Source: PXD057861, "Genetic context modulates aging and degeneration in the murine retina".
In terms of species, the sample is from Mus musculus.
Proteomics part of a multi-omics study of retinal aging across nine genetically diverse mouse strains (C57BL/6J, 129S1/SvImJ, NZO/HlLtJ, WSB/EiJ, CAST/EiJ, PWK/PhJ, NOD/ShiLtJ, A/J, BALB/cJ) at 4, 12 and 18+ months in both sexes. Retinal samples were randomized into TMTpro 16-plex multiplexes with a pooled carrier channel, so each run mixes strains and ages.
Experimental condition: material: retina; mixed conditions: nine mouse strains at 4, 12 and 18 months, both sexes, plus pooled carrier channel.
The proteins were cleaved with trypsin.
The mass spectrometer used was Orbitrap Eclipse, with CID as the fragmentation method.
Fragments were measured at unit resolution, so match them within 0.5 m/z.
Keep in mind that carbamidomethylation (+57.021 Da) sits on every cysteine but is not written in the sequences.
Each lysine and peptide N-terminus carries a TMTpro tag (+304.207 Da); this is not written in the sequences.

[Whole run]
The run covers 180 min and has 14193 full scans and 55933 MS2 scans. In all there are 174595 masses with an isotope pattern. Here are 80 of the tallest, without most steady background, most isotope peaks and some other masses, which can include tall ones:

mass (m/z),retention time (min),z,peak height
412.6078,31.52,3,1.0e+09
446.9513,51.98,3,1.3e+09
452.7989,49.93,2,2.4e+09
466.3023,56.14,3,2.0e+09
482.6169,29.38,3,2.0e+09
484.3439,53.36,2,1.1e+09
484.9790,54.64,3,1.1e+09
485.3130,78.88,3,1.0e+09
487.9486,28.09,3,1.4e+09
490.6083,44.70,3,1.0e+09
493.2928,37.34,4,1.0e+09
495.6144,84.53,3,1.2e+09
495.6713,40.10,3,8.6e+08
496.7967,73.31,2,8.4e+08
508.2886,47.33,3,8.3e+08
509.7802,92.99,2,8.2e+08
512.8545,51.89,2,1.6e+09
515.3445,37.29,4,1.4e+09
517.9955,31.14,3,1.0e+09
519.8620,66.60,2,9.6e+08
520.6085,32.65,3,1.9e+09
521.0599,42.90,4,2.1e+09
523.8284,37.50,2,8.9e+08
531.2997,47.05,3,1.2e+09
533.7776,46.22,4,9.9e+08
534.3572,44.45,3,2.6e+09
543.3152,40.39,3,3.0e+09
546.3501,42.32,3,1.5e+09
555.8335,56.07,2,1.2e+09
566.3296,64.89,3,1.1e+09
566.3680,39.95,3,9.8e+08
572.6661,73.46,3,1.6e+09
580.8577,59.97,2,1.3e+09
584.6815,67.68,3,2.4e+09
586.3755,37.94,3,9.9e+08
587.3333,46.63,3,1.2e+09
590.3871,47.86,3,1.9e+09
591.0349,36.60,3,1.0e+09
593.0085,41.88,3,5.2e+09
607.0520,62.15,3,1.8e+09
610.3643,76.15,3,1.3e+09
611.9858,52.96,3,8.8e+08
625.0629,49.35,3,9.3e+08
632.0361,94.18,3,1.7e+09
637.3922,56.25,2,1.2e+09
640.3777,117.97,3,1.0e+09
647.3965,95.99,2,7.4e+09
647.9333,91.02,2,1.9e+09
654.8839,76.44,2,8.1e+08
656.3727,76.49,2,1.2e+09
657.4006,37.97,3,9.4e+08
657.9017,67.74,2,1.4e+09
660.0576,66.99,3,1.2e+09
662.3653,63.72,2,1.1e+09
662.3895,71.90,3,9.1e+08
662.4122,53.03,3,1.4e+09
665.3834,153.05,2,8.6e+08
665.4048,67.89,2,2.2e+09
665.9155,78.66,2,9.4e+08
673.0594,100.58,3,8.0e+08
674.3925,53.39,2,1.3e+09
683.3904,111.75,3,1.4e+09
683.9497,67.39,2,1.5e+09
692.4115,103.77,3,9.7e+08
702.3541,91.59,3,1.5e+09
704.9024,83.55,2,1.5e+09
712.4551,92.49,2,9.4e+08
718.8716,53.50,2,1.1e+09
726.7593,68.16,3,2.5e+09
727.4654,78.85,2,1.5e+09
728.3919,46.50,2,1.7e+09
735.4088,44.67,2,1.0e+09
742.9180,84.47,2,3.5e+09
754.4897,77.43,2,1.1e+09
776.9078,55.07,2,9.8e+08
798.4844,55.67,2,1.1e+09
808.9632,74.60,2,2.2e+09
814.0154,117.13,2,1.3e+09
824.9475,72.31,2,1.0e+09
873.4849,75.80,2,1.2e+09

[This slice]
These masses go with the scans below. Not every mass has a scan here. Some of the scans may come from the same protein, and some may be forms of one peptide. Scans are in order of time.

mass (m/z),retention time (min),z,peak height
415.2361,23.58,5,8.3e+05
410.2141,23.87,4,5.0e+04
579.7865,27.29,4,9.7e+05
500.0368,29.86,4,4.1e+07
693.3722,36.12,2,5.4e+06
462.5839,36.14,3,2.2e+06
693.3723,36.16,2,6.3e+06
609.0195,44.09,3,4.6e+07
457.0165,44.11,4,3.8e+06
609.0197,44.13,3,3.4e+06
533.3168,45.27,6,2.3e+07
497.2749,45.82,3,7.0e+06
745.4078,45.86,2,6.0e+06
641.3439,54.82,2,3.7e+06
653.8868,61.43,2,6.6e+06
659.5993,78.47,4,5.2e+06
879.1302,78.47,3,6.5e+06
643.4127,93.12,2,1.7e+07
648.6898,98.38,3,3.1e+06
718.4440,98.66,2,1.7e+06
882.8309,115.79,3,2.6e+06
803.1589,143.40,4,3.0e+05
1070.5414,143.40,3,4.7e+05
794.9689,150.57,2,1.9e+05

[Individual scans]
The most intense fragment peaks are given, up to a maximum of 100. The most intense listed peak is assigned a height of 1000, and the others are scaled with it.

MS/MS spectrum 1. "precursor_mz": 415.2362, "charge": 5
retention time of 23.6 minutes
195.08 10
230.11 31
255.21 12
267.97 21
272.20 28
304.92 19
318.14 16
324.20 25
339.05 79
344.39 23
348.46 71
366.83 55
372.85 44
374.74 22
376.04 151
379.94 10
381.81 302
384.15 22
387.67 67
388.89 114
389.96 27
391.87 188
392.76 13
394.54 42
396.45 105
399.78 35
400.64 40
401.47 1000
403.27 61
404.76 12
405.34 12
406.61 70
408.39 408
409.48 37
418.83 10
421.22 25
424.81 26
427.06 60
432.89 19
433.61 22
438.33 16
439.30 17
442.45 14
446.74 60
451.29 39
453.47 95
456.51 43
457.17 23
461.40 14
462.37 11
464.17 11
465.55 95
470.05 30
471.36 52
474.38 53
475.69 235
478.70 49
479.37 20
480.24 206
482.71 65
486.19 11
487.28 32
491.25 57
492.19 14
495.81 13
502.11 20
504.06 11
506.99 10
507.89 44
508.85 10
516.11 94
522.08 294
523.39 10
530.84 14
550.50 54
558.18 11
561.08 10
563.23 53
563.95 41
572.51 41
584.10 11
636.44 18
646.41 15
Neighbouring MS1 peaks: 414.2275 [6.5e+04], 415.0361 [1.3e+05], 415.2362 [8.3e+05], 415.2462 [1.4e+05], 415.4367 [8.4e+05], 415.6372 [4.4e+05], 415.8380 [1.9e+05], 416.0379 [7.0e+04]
Peak assignments: y2 at 272.20, b1 or b7-18^3+ at 376.04, b7^3+ at 381.81, b4^2+ at 388.89, y4^2+ at 401.47, b5^2+ at 453.47, y5^2+ at 465.55, b2 at 491.25, b2 13C at 492.19, y6^2+ at 516.11, b6^2+ or y10-18^3+ at 522.08
Shortlist: {"ADREEHTQPKPR": 0.99}
From: LIM domain and actin-binding protein 1 (Lima1, Q9ERG0)

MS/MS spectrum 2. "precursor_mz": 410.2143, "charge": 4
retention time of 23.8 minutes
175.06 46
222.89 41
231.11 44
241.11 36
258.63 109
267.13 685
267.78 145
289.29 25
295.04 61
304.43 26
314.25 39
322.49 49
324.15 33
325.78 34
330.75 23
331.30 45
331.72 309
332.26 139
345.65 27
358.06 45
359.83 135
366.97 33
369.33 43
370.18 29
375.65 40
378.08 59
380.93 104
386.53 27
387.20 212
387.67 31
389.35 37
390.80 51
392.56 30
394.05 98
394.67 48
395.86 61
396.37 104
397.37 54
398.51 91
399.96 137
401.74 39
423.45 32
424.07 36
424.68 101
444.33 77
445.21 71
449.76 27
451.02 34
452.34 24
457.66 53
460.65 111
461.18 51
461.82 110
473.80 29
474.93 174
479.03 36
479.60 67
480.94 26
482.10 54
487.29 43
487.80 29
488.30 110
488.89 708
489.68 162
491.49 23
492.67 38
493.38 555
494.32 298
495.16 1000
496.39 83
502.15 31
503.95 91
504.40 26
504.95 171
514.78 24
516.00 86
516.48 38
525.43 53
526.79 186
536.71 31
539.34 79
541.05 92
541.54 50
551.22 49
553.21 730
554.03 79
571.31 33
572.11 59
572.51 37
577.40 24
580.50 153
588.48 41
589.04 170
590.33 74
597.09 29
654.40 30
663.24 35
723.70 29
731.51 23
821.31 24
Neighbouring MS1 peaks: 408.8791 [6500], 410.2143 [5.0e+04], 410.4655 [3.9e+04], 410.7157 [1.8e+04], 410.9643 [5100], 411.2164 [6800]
Peak assignments: y1 at 175.06, y4^2+ at 267.13, y2 at 331.30, y5^2+ at 331.72, b3^2+ at 359.83, y6^2+ at 396.37, y7^2+ at 460.65, b5^2+ or b9^3+ at 488.89, b6^2+ at 553.21, b7^2+ at 589.04
Shortlist: {"RQEEEEAMRR": 0.99}
From: YTH domain-containing family protein 3 (Ythdf3, Q8BYK6)

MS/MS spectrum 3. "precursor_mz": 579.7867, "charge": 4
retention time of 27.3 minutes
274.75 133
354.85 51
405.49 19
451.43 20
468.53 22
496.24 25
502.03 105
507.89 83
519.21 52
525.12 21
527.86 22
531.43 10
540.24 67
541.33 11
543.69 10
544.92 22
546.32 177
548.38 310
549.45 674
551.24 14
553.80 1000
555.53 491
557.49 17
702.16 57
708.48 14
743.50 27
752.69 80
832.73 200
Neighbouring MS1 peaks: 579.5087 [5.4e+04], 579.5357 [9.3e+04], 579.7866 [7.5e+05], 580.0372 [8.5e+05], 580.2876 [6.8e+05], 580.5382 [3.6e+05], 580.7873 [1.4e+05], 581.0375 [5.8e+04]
Peak assignments: -
Shortlist: no reliable match

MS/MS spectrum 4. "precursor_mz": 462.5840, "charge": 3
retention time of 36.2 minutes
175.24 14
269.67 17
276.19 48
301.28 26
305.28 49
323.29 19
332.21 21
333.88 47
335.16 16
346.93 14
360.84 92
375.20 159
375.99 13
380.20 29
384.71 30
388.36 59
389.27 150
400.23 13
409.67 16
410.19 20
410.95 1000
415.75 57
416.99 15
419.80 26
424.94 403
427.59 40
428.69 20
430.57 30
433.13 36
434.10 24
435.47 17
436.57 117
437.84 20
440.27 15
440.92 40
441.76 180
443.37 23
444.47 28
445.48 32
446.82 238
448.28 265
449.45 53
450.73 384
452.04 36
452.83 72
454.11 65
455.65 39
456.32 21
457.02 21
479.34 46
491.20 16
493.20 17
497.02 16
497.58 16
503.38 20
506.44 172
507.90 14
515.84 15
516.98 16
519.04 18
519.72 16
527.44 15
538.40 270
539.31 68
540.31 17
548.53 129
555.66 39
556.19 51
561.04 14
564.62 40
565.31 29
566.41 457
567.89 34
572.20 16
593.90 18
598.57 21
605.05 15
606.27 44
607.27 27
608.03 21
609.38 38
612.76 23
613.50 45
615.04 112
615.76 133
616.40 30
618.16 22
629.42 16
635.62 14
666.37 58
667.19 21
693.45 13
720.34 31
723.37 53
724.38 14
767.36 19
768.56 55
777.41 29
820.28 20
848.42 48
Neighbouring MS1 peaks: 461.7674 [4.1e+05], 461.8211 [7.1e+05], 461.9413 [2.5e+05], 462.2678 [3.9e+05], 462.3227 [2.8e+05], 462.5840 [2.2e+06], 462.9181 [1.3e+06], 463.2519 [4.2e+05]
Peak assignments: y2 at 276.19, y5^2+ at 305.28, b5^2+ at 360.84, y3 at 375.20, b6^2+ at 389.27, y8^2+ at 410.95, b7^2+ at 424.94, b2 at 479.34, b8^2+ at 506.44, y4 at 538.40, y4 13C at 539.31, b3 at 566.41, y5 at 609.38, y6 at 666.37, y6 13C at 667.19, b5 at 720.34, y7 at 723.37, y7 13C at 724.38, b6 at 777.41, b7 at 848.42
Shortlist: {"SSSPGGAYVTR": 0.99}
From: Vimentin (Vim, P20152)

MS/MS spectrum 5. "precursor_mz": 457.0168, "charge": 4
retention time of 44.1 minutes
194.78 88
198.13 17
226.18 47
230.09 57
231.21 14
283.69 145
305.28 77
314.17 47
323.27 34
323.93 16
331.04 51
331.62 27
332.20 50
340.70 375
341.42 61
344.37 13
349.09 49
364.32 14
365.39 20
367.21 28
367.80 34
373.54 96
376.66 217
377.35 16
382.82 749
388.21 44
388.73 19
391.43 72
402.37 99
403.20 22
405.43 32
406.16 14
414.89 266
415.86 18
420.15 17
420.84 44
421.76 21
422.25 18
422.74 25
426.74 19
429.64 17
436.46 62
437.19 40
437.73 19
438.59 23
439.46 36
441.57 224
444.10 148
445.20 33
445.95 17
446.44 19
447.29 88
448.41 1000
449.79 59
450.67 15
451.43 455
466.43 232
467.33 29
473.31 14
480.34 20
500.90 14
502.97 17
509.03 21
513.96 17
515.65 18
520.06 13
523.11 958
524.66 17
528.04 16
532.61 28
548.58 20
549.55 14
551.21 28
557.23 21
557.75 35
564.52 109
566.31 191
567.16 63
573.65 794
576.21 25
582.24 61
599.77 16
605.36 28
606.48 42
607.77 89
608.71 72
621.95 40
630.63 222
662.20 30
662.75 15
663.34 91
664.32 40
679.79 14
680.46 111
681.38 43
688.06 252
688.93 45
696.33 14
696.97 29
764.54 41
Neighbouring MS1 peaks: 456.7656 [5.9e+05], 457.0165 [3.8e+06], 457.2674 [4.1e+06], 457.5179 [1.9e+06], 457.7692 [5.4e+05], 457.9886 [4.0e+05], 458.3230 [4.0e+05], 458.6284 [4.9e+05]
Peak assignments: y2^2+ at 283.69, y3^2+ at 340.70, b4^2+ at 402.37, y1 at 451.43, b5^2+ at 466.43, b6^2+ at 523.11, b7-18^2+ at 564.52, y2 at 566.31, y2 13C at 567.16, b7^2+ at 573.65, b8^2+ at 630.63, y3-17 at 663.34, y3-17 13C at 664.32, y3 at 680.46, y3 13C at 681.38, b9^2+ at 688.06
Shortlist: {"RQVDQLTNDK": 0.99}
From: Vimentin (Vim, P20152)

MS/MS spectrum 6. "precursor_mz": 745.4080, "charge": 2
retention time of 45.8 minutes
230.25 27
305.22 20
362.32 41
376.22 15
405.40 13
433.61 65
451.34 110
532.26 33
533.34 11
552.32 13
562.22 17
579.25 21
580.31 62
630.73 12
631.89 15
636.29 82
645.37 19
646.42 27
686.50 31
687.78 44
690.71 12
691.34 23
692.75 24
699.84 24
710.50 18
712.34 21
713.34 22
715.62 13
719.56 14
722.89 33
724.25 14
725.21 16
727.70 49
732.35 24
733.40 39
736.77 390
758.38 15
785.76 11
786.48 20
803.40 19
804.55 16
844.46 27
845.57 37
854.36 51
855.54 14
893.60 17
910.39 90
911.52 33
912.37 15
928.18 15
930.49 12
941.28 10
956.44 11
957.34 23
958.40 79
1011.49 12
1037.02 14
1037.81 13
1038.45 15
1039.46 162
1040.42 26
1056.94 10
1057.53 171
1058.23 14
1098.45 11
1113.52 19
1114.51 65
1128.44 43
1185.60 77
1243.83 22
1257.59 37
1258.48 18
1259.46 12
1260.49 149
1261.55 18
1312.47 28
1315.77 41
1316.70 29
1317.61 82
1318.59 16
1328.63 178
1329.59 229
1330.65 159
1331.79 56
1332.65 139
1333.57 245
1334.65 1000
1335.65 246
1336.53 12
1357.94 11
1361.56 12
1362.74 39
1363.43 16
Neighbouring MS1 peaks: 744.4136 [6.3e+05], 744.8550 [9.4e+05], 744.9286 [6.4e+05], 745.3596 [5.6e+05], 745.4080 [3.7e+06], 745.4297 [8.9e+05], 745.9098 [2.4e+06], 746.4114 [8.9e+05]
Peak assignments: b1 at 362.32, y1 at 451.34, y2 at 579.25, b3 at 580.31, y3 at 636.29, a4 at 712.34, y4-17 at 733.40, prec-18^2+ at 736.77, b5 at 854.36, b5 13C at 855.54, y5 at 910.39, b7 at 1039.46, y6 at 1057.53, y7 at 1128.44
Shortlist: {"GAFCNGQK": 0.99}
From: Inositol monophosphatase 1 (Impa1, O55023)

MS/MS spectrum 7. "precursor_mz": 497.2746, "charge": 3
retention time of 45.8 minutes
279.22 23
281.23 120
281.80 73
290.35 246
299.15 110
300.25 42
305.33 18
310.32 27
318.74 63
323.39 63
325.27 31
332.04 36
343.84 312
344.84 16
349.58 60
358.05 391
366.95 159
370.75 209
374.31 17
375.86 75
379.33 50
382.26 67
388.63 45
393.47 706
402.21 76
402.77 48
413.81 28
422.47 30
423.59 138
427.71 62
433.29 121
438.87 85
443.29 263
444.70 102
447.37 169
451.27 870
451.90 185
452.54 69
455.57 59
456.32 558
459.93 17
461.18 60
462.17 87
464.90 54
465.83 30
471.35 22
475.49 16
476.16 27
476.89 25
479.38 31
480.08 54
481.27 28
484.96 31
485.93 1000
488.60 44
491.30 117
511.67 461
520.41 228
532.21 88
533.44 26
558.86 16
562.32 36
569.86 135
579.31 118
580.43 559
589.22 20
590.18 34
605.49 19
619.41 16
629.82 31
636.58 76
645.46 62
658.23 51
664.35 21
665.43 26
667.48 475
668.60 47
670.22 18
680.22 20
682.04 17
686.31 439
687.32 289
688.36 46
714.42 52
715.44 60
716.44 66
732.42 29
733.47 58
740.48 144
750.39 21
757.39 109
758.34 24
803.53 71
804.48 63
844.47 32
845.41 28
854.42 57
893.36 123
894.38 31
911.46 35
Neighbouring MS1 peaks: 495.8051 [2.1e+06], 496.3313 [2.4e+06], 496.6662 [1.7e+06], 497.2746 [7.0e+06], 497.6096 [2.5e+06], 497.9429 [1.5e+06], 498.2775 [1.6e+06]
Same neutral mass as scan 6, at another charge and at about the same time. Recurring here: that scan's b3, b5, y1 and y2.
Peak assignments: y2^2+ at 290.35, b4^2+ at 370.75, b2 at 433.29, b6-18^2+ or y5-17^2+ at 447.37, y1 at 451.27, prec-18^3+ at 491.30, b7^2+ at 520.41, y2 at 579.31, b3 at 580.43, b4 at 740.48, y4 at 750.39, b5 at 854.42, b6-18 or y5-17 at 893.36, b6 at 911.46
Shortlist: {"GAFCNGQK": 0.99}
From: Inositol monophosphatase 1 (Impa1, O55023)

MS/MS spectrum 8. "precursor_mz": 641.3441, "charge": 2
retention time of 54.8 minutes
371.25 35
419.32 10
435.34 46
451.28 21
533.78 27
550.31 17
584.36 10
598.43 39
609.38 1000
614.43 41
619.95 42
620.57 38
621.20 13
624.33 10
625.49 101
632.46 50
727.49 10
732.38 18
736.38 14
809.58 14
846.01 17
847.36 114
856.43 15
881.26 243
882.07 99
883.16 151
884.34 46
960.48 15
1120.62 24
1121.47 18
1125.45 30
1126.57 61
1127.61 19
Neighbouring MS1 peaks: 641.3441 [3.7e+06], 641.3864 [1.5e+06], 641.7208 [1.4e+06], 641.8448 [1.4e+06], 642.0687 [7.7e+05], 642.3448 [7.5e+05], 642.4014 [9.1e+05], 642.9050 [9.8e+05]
Peak assignments: y3 at 435.34, prec-18^2+ at 632.46, b5 at 847.36
Shortlist: {"NLAEDIM[Oxidation]R": 0.70}
From: Vimentin (Vim, P20152), if the peptide is right

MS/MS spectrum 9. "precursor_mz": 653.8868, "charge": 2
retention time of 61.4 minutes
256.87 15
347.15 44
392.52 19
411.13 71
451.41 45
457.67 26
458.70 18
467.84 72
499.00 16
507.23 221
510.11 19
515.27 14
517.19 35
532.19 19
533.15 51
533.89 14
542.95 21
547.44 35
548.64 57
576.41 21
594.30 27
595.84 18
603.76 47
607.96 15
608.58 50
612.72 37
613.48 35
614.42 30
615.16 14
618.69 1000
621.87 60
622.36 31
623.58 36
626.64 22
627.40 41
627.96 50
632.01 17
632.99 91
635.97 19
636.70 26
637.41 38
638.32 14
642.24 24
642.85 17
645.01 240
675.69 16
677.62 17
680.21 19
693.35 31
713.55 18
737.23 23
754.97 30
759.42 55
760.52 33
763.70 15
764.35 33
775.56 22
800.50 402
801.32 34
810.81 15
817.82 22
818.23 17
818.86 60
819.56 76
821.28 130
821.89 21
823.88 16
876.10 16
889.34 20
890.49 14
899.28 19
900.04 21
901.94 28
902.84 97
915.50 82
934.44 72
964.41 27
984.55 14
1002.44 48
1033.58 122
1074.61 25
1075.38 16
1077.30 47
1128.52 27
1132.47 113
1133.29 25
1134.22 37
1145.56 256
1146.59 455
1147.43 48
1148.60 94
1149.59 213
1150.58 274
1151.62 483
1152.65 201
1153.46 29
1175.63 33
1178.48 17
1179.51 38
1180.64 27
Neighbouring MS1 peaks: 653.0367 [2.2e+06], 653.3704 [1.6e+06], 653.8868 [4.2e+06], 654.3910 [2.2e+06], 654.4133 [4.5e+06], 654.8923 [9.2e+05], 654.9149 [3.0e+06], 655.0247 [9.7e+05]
Peak assignments: b2 at 507.23, b3 at 594.30, prec-18^2+ at 645.01, b4 at 693.35, y7 at 800.50, y7 13C at 801.32, b5 at 821.28, y8 at 915.50, b6 at 934.44, b7 at 1033.58, b8 at 1132.47, b8 13C at 1133.29
Shortlist: {"SDSVQLVVR": 0.99}
From: Arrestin-C (Arr3, Q9EQP6)

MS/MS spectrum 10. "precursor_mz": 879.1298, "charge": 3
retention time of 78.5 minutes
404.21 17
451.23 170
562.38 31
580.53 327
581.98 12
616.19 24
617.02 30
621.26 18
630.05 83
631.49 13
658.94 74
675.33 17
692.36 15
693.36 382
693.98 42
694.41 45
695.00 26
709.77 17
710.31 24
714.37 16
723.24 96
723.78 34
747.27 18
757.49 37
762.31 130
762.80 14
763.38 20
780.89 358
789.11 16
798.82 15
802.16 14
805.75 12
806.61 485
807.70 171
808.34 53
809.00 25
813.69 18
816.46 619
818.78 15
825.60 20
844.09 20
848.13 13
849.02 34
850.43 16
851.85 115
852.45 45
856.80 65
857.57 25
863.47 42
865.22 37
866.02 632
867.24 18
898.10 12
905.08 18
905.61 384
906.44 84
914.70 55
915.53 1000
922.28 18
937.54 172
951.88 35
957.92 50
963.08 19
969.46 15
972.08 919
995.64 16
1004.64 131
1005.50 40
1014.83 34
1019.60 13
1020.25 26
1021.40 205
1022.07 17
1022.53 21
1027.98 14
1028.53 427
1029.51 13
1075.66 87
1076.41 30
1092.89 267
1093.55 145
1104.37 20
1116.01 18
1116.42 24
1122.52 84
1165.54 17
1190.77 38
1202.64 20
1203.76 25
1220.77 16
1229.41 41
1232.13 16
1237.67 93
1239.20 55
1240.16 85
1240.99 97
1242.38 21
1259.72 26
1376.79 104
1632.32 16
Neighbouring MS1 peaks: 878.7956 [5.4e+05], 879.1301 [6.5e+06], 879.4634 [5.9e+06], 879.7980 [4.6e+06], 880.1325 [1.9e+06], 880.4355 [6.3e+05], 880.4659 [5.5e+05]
Peak assignments: y1 at 451.23, y2-18 at 562.38, y2 at 580.53, b9^2+ at 630.05, b10^2+ at 658.94, y3 at 693.36, b11^2+ at 723.24, y11^2+ at 757.49, b4 at 762.31, b12^2+ at 780.89, y4 at 806.61, y4 13C at 807.70, b13^2+ at 816.46, y5 at 905.61, b15^2+ at 915.53, y15^2+ at 937.54, b16^2+ at 972.08, y6 at 1004.64, y6 13C at 1005.50, b7 at 1021.40, b17^2+ at 1028.53, y7 at 1075.66, b18^2+ at 1092.89, y18^2+ at 1116.42, b8 at 1122.52, y8 at 1190.77, y10 at 1376.79
Shortlist: {"VNEDSGDTHGEDAVVILEK": 0.99}
From: m7GpppX diphosphatase (Dcps, Q9DAR7)

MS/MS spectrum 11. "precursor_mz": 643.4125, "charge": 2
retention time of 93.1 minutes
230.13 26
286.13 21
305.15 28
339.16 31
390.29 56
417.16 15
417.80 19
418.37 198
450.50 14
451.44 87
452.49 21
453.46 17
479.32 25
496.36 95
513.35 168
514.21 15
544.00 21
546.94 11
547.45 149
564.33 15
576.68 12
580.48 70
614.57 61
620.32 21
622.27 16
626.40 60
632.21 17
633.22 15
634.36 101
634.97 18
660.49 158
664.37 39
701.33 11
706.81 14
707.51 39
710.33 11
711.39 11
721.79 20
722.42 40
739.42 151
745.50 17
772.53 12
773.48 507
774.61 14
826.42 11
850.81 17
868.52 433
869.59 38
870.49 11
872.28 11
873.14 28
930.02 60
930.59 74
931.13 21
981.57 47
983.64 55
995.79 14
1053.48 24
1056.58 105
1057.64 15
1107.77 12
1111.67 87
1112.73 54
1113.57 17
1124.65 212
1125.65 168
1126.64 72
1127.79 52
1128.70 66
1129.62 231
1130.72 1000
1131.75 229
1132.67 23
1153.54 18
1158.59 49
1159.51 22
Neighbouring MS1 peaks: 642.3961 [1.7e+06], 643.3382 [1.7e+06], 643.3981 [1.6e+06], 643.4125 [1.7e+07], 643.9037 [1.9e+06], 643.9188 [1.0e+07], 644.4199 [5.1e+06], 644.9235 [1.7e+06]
Peak assignments: y2-17 at 286.13, a1 at 390.29, b1 at 418.37, y4-17 at 496.36, y4 at 513.35, y4 13C at 514.21, b2 at 547.45, y5 at 626.40, prec-18^2+ at 634.36, b3 at 660.49, y6-17 at 722.42, y6 at 739.42, b4 at 773.48, b4 13C at 774.61, y7 at 868.52, y7 13C at 869.59, b6 at 983.64, b7 at 1111.67, b7 13C at 1112.73
Shortlist: {"IEIIPLQR": 0.99}
From: Inositol monophosphatase 1 (Impa1, O55023)

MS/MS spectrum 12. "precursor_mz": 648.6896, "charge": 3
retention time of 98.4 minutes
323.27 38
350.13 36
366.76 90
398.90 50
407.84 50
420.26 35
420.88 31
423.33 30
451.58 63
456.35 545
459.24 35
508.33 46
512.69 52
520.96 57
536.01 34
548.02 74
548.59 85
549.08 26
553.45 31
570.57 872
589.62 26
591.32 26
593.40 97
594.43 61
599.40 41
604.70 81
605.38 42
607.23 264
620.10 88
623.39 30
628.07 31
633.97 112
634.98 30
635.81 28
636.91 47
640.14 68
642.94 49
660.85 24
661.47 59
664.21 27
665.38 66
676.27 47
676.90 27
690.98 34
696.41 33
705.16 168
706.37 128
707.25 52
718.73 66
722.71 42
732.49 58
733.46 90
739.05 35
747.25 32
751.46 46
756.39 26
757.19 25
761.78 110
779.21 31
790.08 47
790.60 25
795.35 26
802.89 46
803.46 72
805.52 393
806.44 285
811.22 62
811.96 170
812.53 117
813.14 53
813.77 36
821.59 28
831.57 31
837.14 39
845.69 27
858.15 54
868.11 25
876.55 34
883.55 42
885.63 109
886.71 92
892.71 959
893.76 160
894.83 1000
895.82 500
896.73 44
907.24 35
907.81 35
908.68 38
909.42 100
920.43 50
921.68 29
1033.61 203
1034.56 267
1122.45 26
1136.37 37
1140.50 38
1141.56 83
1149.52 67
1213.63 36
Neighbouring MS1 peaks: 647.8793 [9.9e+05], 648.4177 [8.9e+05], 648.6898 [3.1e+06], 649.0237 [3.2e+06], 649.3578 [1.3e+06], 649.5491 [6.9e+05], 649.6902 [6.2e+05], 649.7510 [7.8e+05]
Peak assignments: y3 at 423.33, b5^2+ at 456.35, b7^2+ at 570.57, y5 at 593.40, b8^2+ at 620.10, b10^2+ at 705.16, b11^2+ at 761.78, y7 at 805.52, b12^2+ at 811.96, b13^2+ at 885.63, y9 at 1033.61
Shortlist: {"YGRDDLDVIGLTFR": 0.99}
From: Arrestin-C (Arr3, Q9EQP6)

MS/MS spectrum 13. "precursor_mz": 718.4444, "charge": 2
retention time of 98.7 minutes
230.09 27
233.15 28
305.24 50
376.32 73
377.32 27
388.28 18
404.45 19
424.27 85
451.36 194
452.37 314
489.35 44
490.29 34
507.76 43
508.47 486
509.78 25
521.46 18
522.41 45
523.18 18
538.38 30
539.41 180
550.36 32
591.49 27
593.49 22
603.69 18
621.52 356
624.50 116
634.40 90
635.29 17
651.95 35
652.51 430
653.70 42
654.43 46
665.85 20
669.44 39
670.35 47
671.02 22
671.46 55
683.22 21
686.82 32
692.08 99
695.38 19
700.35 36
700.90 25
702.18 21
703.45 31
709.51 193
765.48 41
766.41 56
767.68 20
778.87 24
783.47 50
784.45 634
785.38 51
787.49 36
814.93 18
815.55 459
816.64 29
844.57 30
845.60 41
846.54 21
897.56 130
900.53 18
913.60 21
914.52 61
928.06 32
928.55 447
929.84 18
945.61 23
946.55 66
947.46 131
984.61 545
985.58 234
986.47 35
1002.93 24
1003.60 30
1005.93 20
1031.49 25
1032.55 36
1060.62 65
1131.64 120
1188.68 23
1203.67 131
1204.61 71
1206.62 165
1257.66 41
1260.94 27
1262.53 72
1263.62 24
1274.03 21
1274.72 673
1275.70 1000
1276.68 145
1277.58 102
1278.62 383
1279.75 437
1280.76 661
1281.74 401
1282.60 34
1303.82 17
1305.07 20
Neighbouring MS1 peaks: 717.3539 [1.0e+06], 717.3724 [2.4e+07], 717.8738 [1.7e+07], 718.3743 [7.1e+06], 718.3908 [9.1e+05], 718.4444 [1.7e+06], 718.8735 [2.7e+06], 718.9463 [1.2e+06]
Peak assignments: a1 at 424.27, y1 at 451.36, b1 at 452.37, y2 at 508.47, b2-18 at 521.46, b2 at 539.41, y3 at 621.52, a3 at 624.50, b3-18 at 634.40, b3-18 13C at 635.29, b3 at 652.51, b3 13C at 653.70, prec-18^2+ at 709.51, y4 at 784.45, y4 13C at 785.38, b4 at 815.55, b4 13C at 816.64, y5 at 897.56, b5 at 928.55, y6 at 984.61
Shortlist: {"FSIYLGK": 0.99}
From: Arrestin-C (Arr3, Q9EQP6)

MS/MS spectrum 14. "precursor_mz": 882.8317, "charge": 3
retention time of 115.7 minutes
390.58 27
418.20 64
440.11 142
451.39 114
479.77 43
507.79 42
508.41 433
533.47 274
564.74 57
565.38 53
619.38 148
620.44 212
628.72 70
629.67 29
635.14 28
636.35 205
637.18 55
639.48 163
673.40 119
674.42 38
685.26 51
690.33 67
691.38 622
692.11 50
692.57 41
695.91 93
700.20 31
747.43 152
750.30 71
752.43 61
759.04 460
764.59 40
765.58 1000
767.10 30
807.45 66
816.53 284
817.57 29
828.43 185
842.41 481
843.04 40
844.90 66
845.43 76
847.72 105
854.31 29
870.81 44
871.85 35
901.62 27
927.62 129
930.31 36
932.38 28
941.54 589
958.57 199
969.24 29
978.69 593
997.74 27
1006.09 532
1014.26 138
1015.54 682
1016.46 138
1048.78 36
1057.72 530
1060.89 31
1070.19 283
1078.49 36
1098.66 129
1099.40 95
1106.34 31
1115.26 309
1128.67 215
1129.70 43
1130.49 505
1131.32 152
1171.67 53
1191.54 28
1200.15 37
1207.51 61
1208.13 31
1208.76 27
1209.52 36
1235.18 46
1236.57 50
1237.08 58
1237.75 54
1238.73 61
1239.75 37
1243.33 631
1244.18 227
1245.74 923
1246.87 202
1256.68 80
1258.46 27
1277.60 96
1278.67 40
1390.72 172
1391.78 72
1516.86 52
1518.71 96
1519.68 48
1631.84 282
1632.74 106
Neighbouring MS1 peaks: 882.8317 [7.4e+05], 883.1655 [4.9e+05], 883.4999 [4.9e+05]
Peak assignments: b1 at 418.20, y1 at 451.39, y2 at 508.41, y3-17 at 619.38, b3 or y14^3+ at 620.44, y3 at 636.35, y3 13C at 637.18, b10^2+ at 639.48, b4-18 at 673.40, b4-18 13C at 674.42, b4 at 691.38, b11^2+ at 695.91, y4-18 at 747.43, y10^2+ at 759.04, y4 at 765.58, y11^2+ or b13^2+ at 816.53, b6-17 at 828.43, y12^2+ at 844.90, b6 at 845.43, y13^2+ at 901.62, b15^2+ at 941.54, b7 at 958.57, y15^2+ at 978.69, b16^2+ at 1006.09, y16^2+ at 1014.26, y6 or b8 at 1015.54, y17^2+ at 1057.72, b17^2+ at 1070.19, b18^2+ at 1098.66, y18^2+ at 1115.26, y7 at 1128.67, y7 13C at 1129.70, b9 at 1130.49, b9 13C at 1131.32, y8-18 at 1238.73, y8 at 1256.68, b10 at 1277.60, b10 13C at 1278.67, b11 at 1390.72, b11 13C at 1391.78, y10 at 1516.86, b12 at 1518.71, b12 13C at 1519.68, y11 or b13 at 1631.84
Shortlist: {"IDSAPGLGDFLQLHIEQGK": 0.99}
From: Neurexin-3 (Nrxn3, Q6P9K9)

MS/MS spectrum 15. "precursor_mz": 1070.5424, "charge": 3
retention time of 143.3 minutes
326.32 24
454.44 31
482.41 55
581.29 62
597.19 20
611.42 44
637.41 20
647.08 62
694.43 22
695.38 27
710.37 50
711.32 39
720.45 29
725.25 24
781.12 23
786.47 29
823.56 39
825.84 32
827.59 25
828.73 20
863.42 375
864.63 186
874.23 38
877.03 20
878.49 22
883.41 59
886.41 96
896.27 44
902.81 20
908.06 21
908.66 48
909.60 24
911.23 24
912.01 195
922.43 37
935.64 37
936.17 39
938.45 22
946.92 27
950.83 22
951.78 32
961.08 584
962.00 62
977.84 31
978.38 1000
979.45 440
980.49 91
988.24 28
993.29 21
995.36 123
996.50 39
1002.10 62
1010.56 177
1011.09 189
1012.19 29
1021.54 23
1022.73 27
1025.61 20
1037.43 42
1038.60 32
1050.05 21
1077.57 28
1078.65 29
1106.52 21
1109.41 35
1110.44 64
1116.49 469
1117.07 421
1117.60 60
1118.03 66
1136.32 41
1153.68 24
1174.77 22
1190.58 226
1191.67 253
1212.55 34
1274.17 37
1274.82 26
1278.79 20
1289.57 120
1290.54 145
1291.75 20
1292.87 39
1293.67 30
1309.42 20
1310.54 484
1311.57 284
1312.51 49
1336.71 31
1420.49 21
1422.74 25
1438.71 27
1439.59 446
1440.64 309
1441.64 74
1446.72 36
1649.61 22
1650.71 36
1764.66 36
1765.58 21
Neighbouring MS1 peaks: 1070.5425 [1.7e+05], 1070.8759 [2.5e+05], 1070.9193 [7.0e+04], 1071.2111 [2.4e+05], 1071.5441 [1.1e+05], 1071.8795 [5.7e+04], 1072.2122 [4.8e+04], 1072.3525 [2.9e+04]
Peak assignments: y7 at 863.42, y16^2+ at 886.41, b5 at 896.27, b15^2+ at 961.08, y8 at 978.38, y8 13C at 979.45, b6 at 995.36, b6 13C at 996.50, b16^2+ at 1010.56, y9 at 1077.57, b7 at 1110.44, b18^2+ at 1116.49, y10 at 1190.58, y11 at 1289.57, b9 at 1310.54, b9 13C at 1311.57, b10 at 1439.59, b10 13C at 1440.64
Shortlist: {"DFVDDVDTVEPIDGVVLVDPEYLEGR": 0.99}
From: Arrestin-C (Arr3, Q9EQP6)

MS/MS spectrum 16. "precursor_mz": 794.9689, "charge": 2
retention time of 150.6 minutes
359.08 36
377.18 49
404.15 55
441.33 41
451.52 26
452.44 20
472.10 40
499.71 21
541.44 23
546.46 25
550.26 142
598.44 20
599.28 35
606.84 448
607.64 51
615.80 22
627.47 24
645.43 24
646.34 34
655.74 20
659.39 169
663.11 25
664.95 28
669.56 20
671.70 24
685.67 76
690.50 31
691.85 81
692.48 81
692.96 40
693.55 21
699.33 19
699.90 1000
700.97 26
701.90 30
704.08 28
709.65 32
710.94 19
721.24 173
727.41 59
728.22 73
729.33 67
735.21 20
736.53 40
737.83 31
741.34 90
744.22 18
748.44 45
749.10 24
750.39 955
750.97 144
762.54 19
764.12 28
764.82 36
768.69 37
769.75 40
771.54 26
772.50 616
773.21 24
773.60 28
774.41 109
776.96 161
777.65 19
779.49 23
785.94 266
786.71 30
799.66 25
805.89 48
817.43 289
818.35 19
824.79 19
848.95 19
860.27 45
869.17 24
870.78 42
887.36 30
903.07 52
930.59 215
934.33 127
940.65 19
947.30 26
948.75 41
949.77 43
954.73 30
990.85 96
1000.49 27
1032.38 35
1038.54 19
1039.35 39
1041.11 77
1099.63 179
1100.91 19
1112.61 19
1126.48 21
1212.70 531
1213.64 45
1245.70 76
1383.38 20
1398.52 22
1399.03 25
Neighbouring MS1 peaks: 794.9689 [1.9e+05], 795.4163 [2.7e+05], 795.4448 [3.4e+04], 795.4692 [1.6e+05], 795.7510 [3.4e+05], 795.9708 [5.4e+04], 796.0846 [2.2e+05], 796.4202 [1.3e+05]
Peak assignments: y3 at 377.18, b3 at 546.46, b4 at 659.39, b5 at 772.50, prec-18^2+ at 785.94, y7 at 817.43, y7 13C at 818.35, y8 at 930.59, b8 at 1099.63, b9 at 1212.70
Shortlist: {"AGLILPTELWTA": 0.99}
From: Neurexin-3 (Nrxn3, Q6P9K9)

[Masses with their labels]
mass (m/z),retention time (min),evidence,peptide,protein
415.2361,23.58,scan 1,ADREEHTQPKPR,Lima1
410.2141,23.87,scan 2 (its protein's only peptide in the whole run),RQEEEEAMRR,Ythdf3 (rests on one peptide)
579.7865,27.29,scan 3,not assigned,-
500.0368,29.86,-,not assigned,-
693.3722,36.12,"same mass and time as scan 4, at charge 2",SSSPGGAYVTR,Vim
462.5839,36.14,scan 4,SSSPGGAYVTR,Vim
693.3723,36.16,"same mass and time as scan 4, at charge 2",SSSPGGAYVTR,Vim
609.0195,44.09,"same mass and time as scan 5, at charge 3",RQVDQLTNDK,Vim
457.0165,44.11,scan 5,RQVDQLTNDK,Vim
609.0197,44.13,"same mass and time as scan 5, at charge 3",RQVDQLTNDK,Vim
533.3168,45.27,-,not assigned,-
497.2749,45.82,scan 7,GAFCNGQK,Impa1
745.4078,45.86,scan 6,GAFCNGQK,Impa1
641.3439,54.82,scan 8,NLAEDIM[Oxidation]R (uncertain),"Vim, if the peptide is right"
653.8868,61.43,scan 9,SDSVQLVVR,Arr3
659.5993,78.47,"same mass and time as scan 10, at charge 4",VNEDSGDTHGEDAVVILEK,Dcps
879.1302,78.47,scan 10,VNEDSGDTHGEDAVVILEK,Dcps
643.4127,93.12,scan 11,IEIIPLQR,Impa1
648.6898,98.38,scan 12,YGRDDLDVIGLTFR,Arr3
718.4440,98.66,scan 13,FSIYLGK,Arr3
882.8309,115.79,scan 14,IDSAPGLGDFLQLHIEQGK,Nrxn3
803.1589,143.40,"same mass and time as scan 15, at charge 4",DFVDDVDTVEPIDGVVLVDPEYLEGR,Arr3
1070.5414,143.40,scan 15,DFVDDVDTVEPIDGVVLVDPEYLEGR,Arr3
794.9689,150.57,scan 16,AGLILPTELWTA,Nrxn3

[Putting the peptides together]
- Scans 4 and 5: 2 peptides of Vimentin (Vim, P20152). These scans cover residues 54-64 and 159-168 of its 466 residues. Scan 8 may belong here too.
- Scans 6, 7 and 11: 2 peptides of Inositol monophosphatase 1 (Impa1, O55023). These scans cover residues 138-145 and 266-273 of its 277 residues.
- Scans 9, 12, 13 and 15: 4 peptides of Arrestin-C (Arr3, Q9EQP6). These scans cover residues 14-20, 22-47, 59-72 and 158-166 of its 381 residues.
- Scans 14 and 16: 2 peptides of Neurexin-3 (Nrxn3, Q6P9K9). These scans cover residues 590-601 and 1134-1152 of its 1571 residues.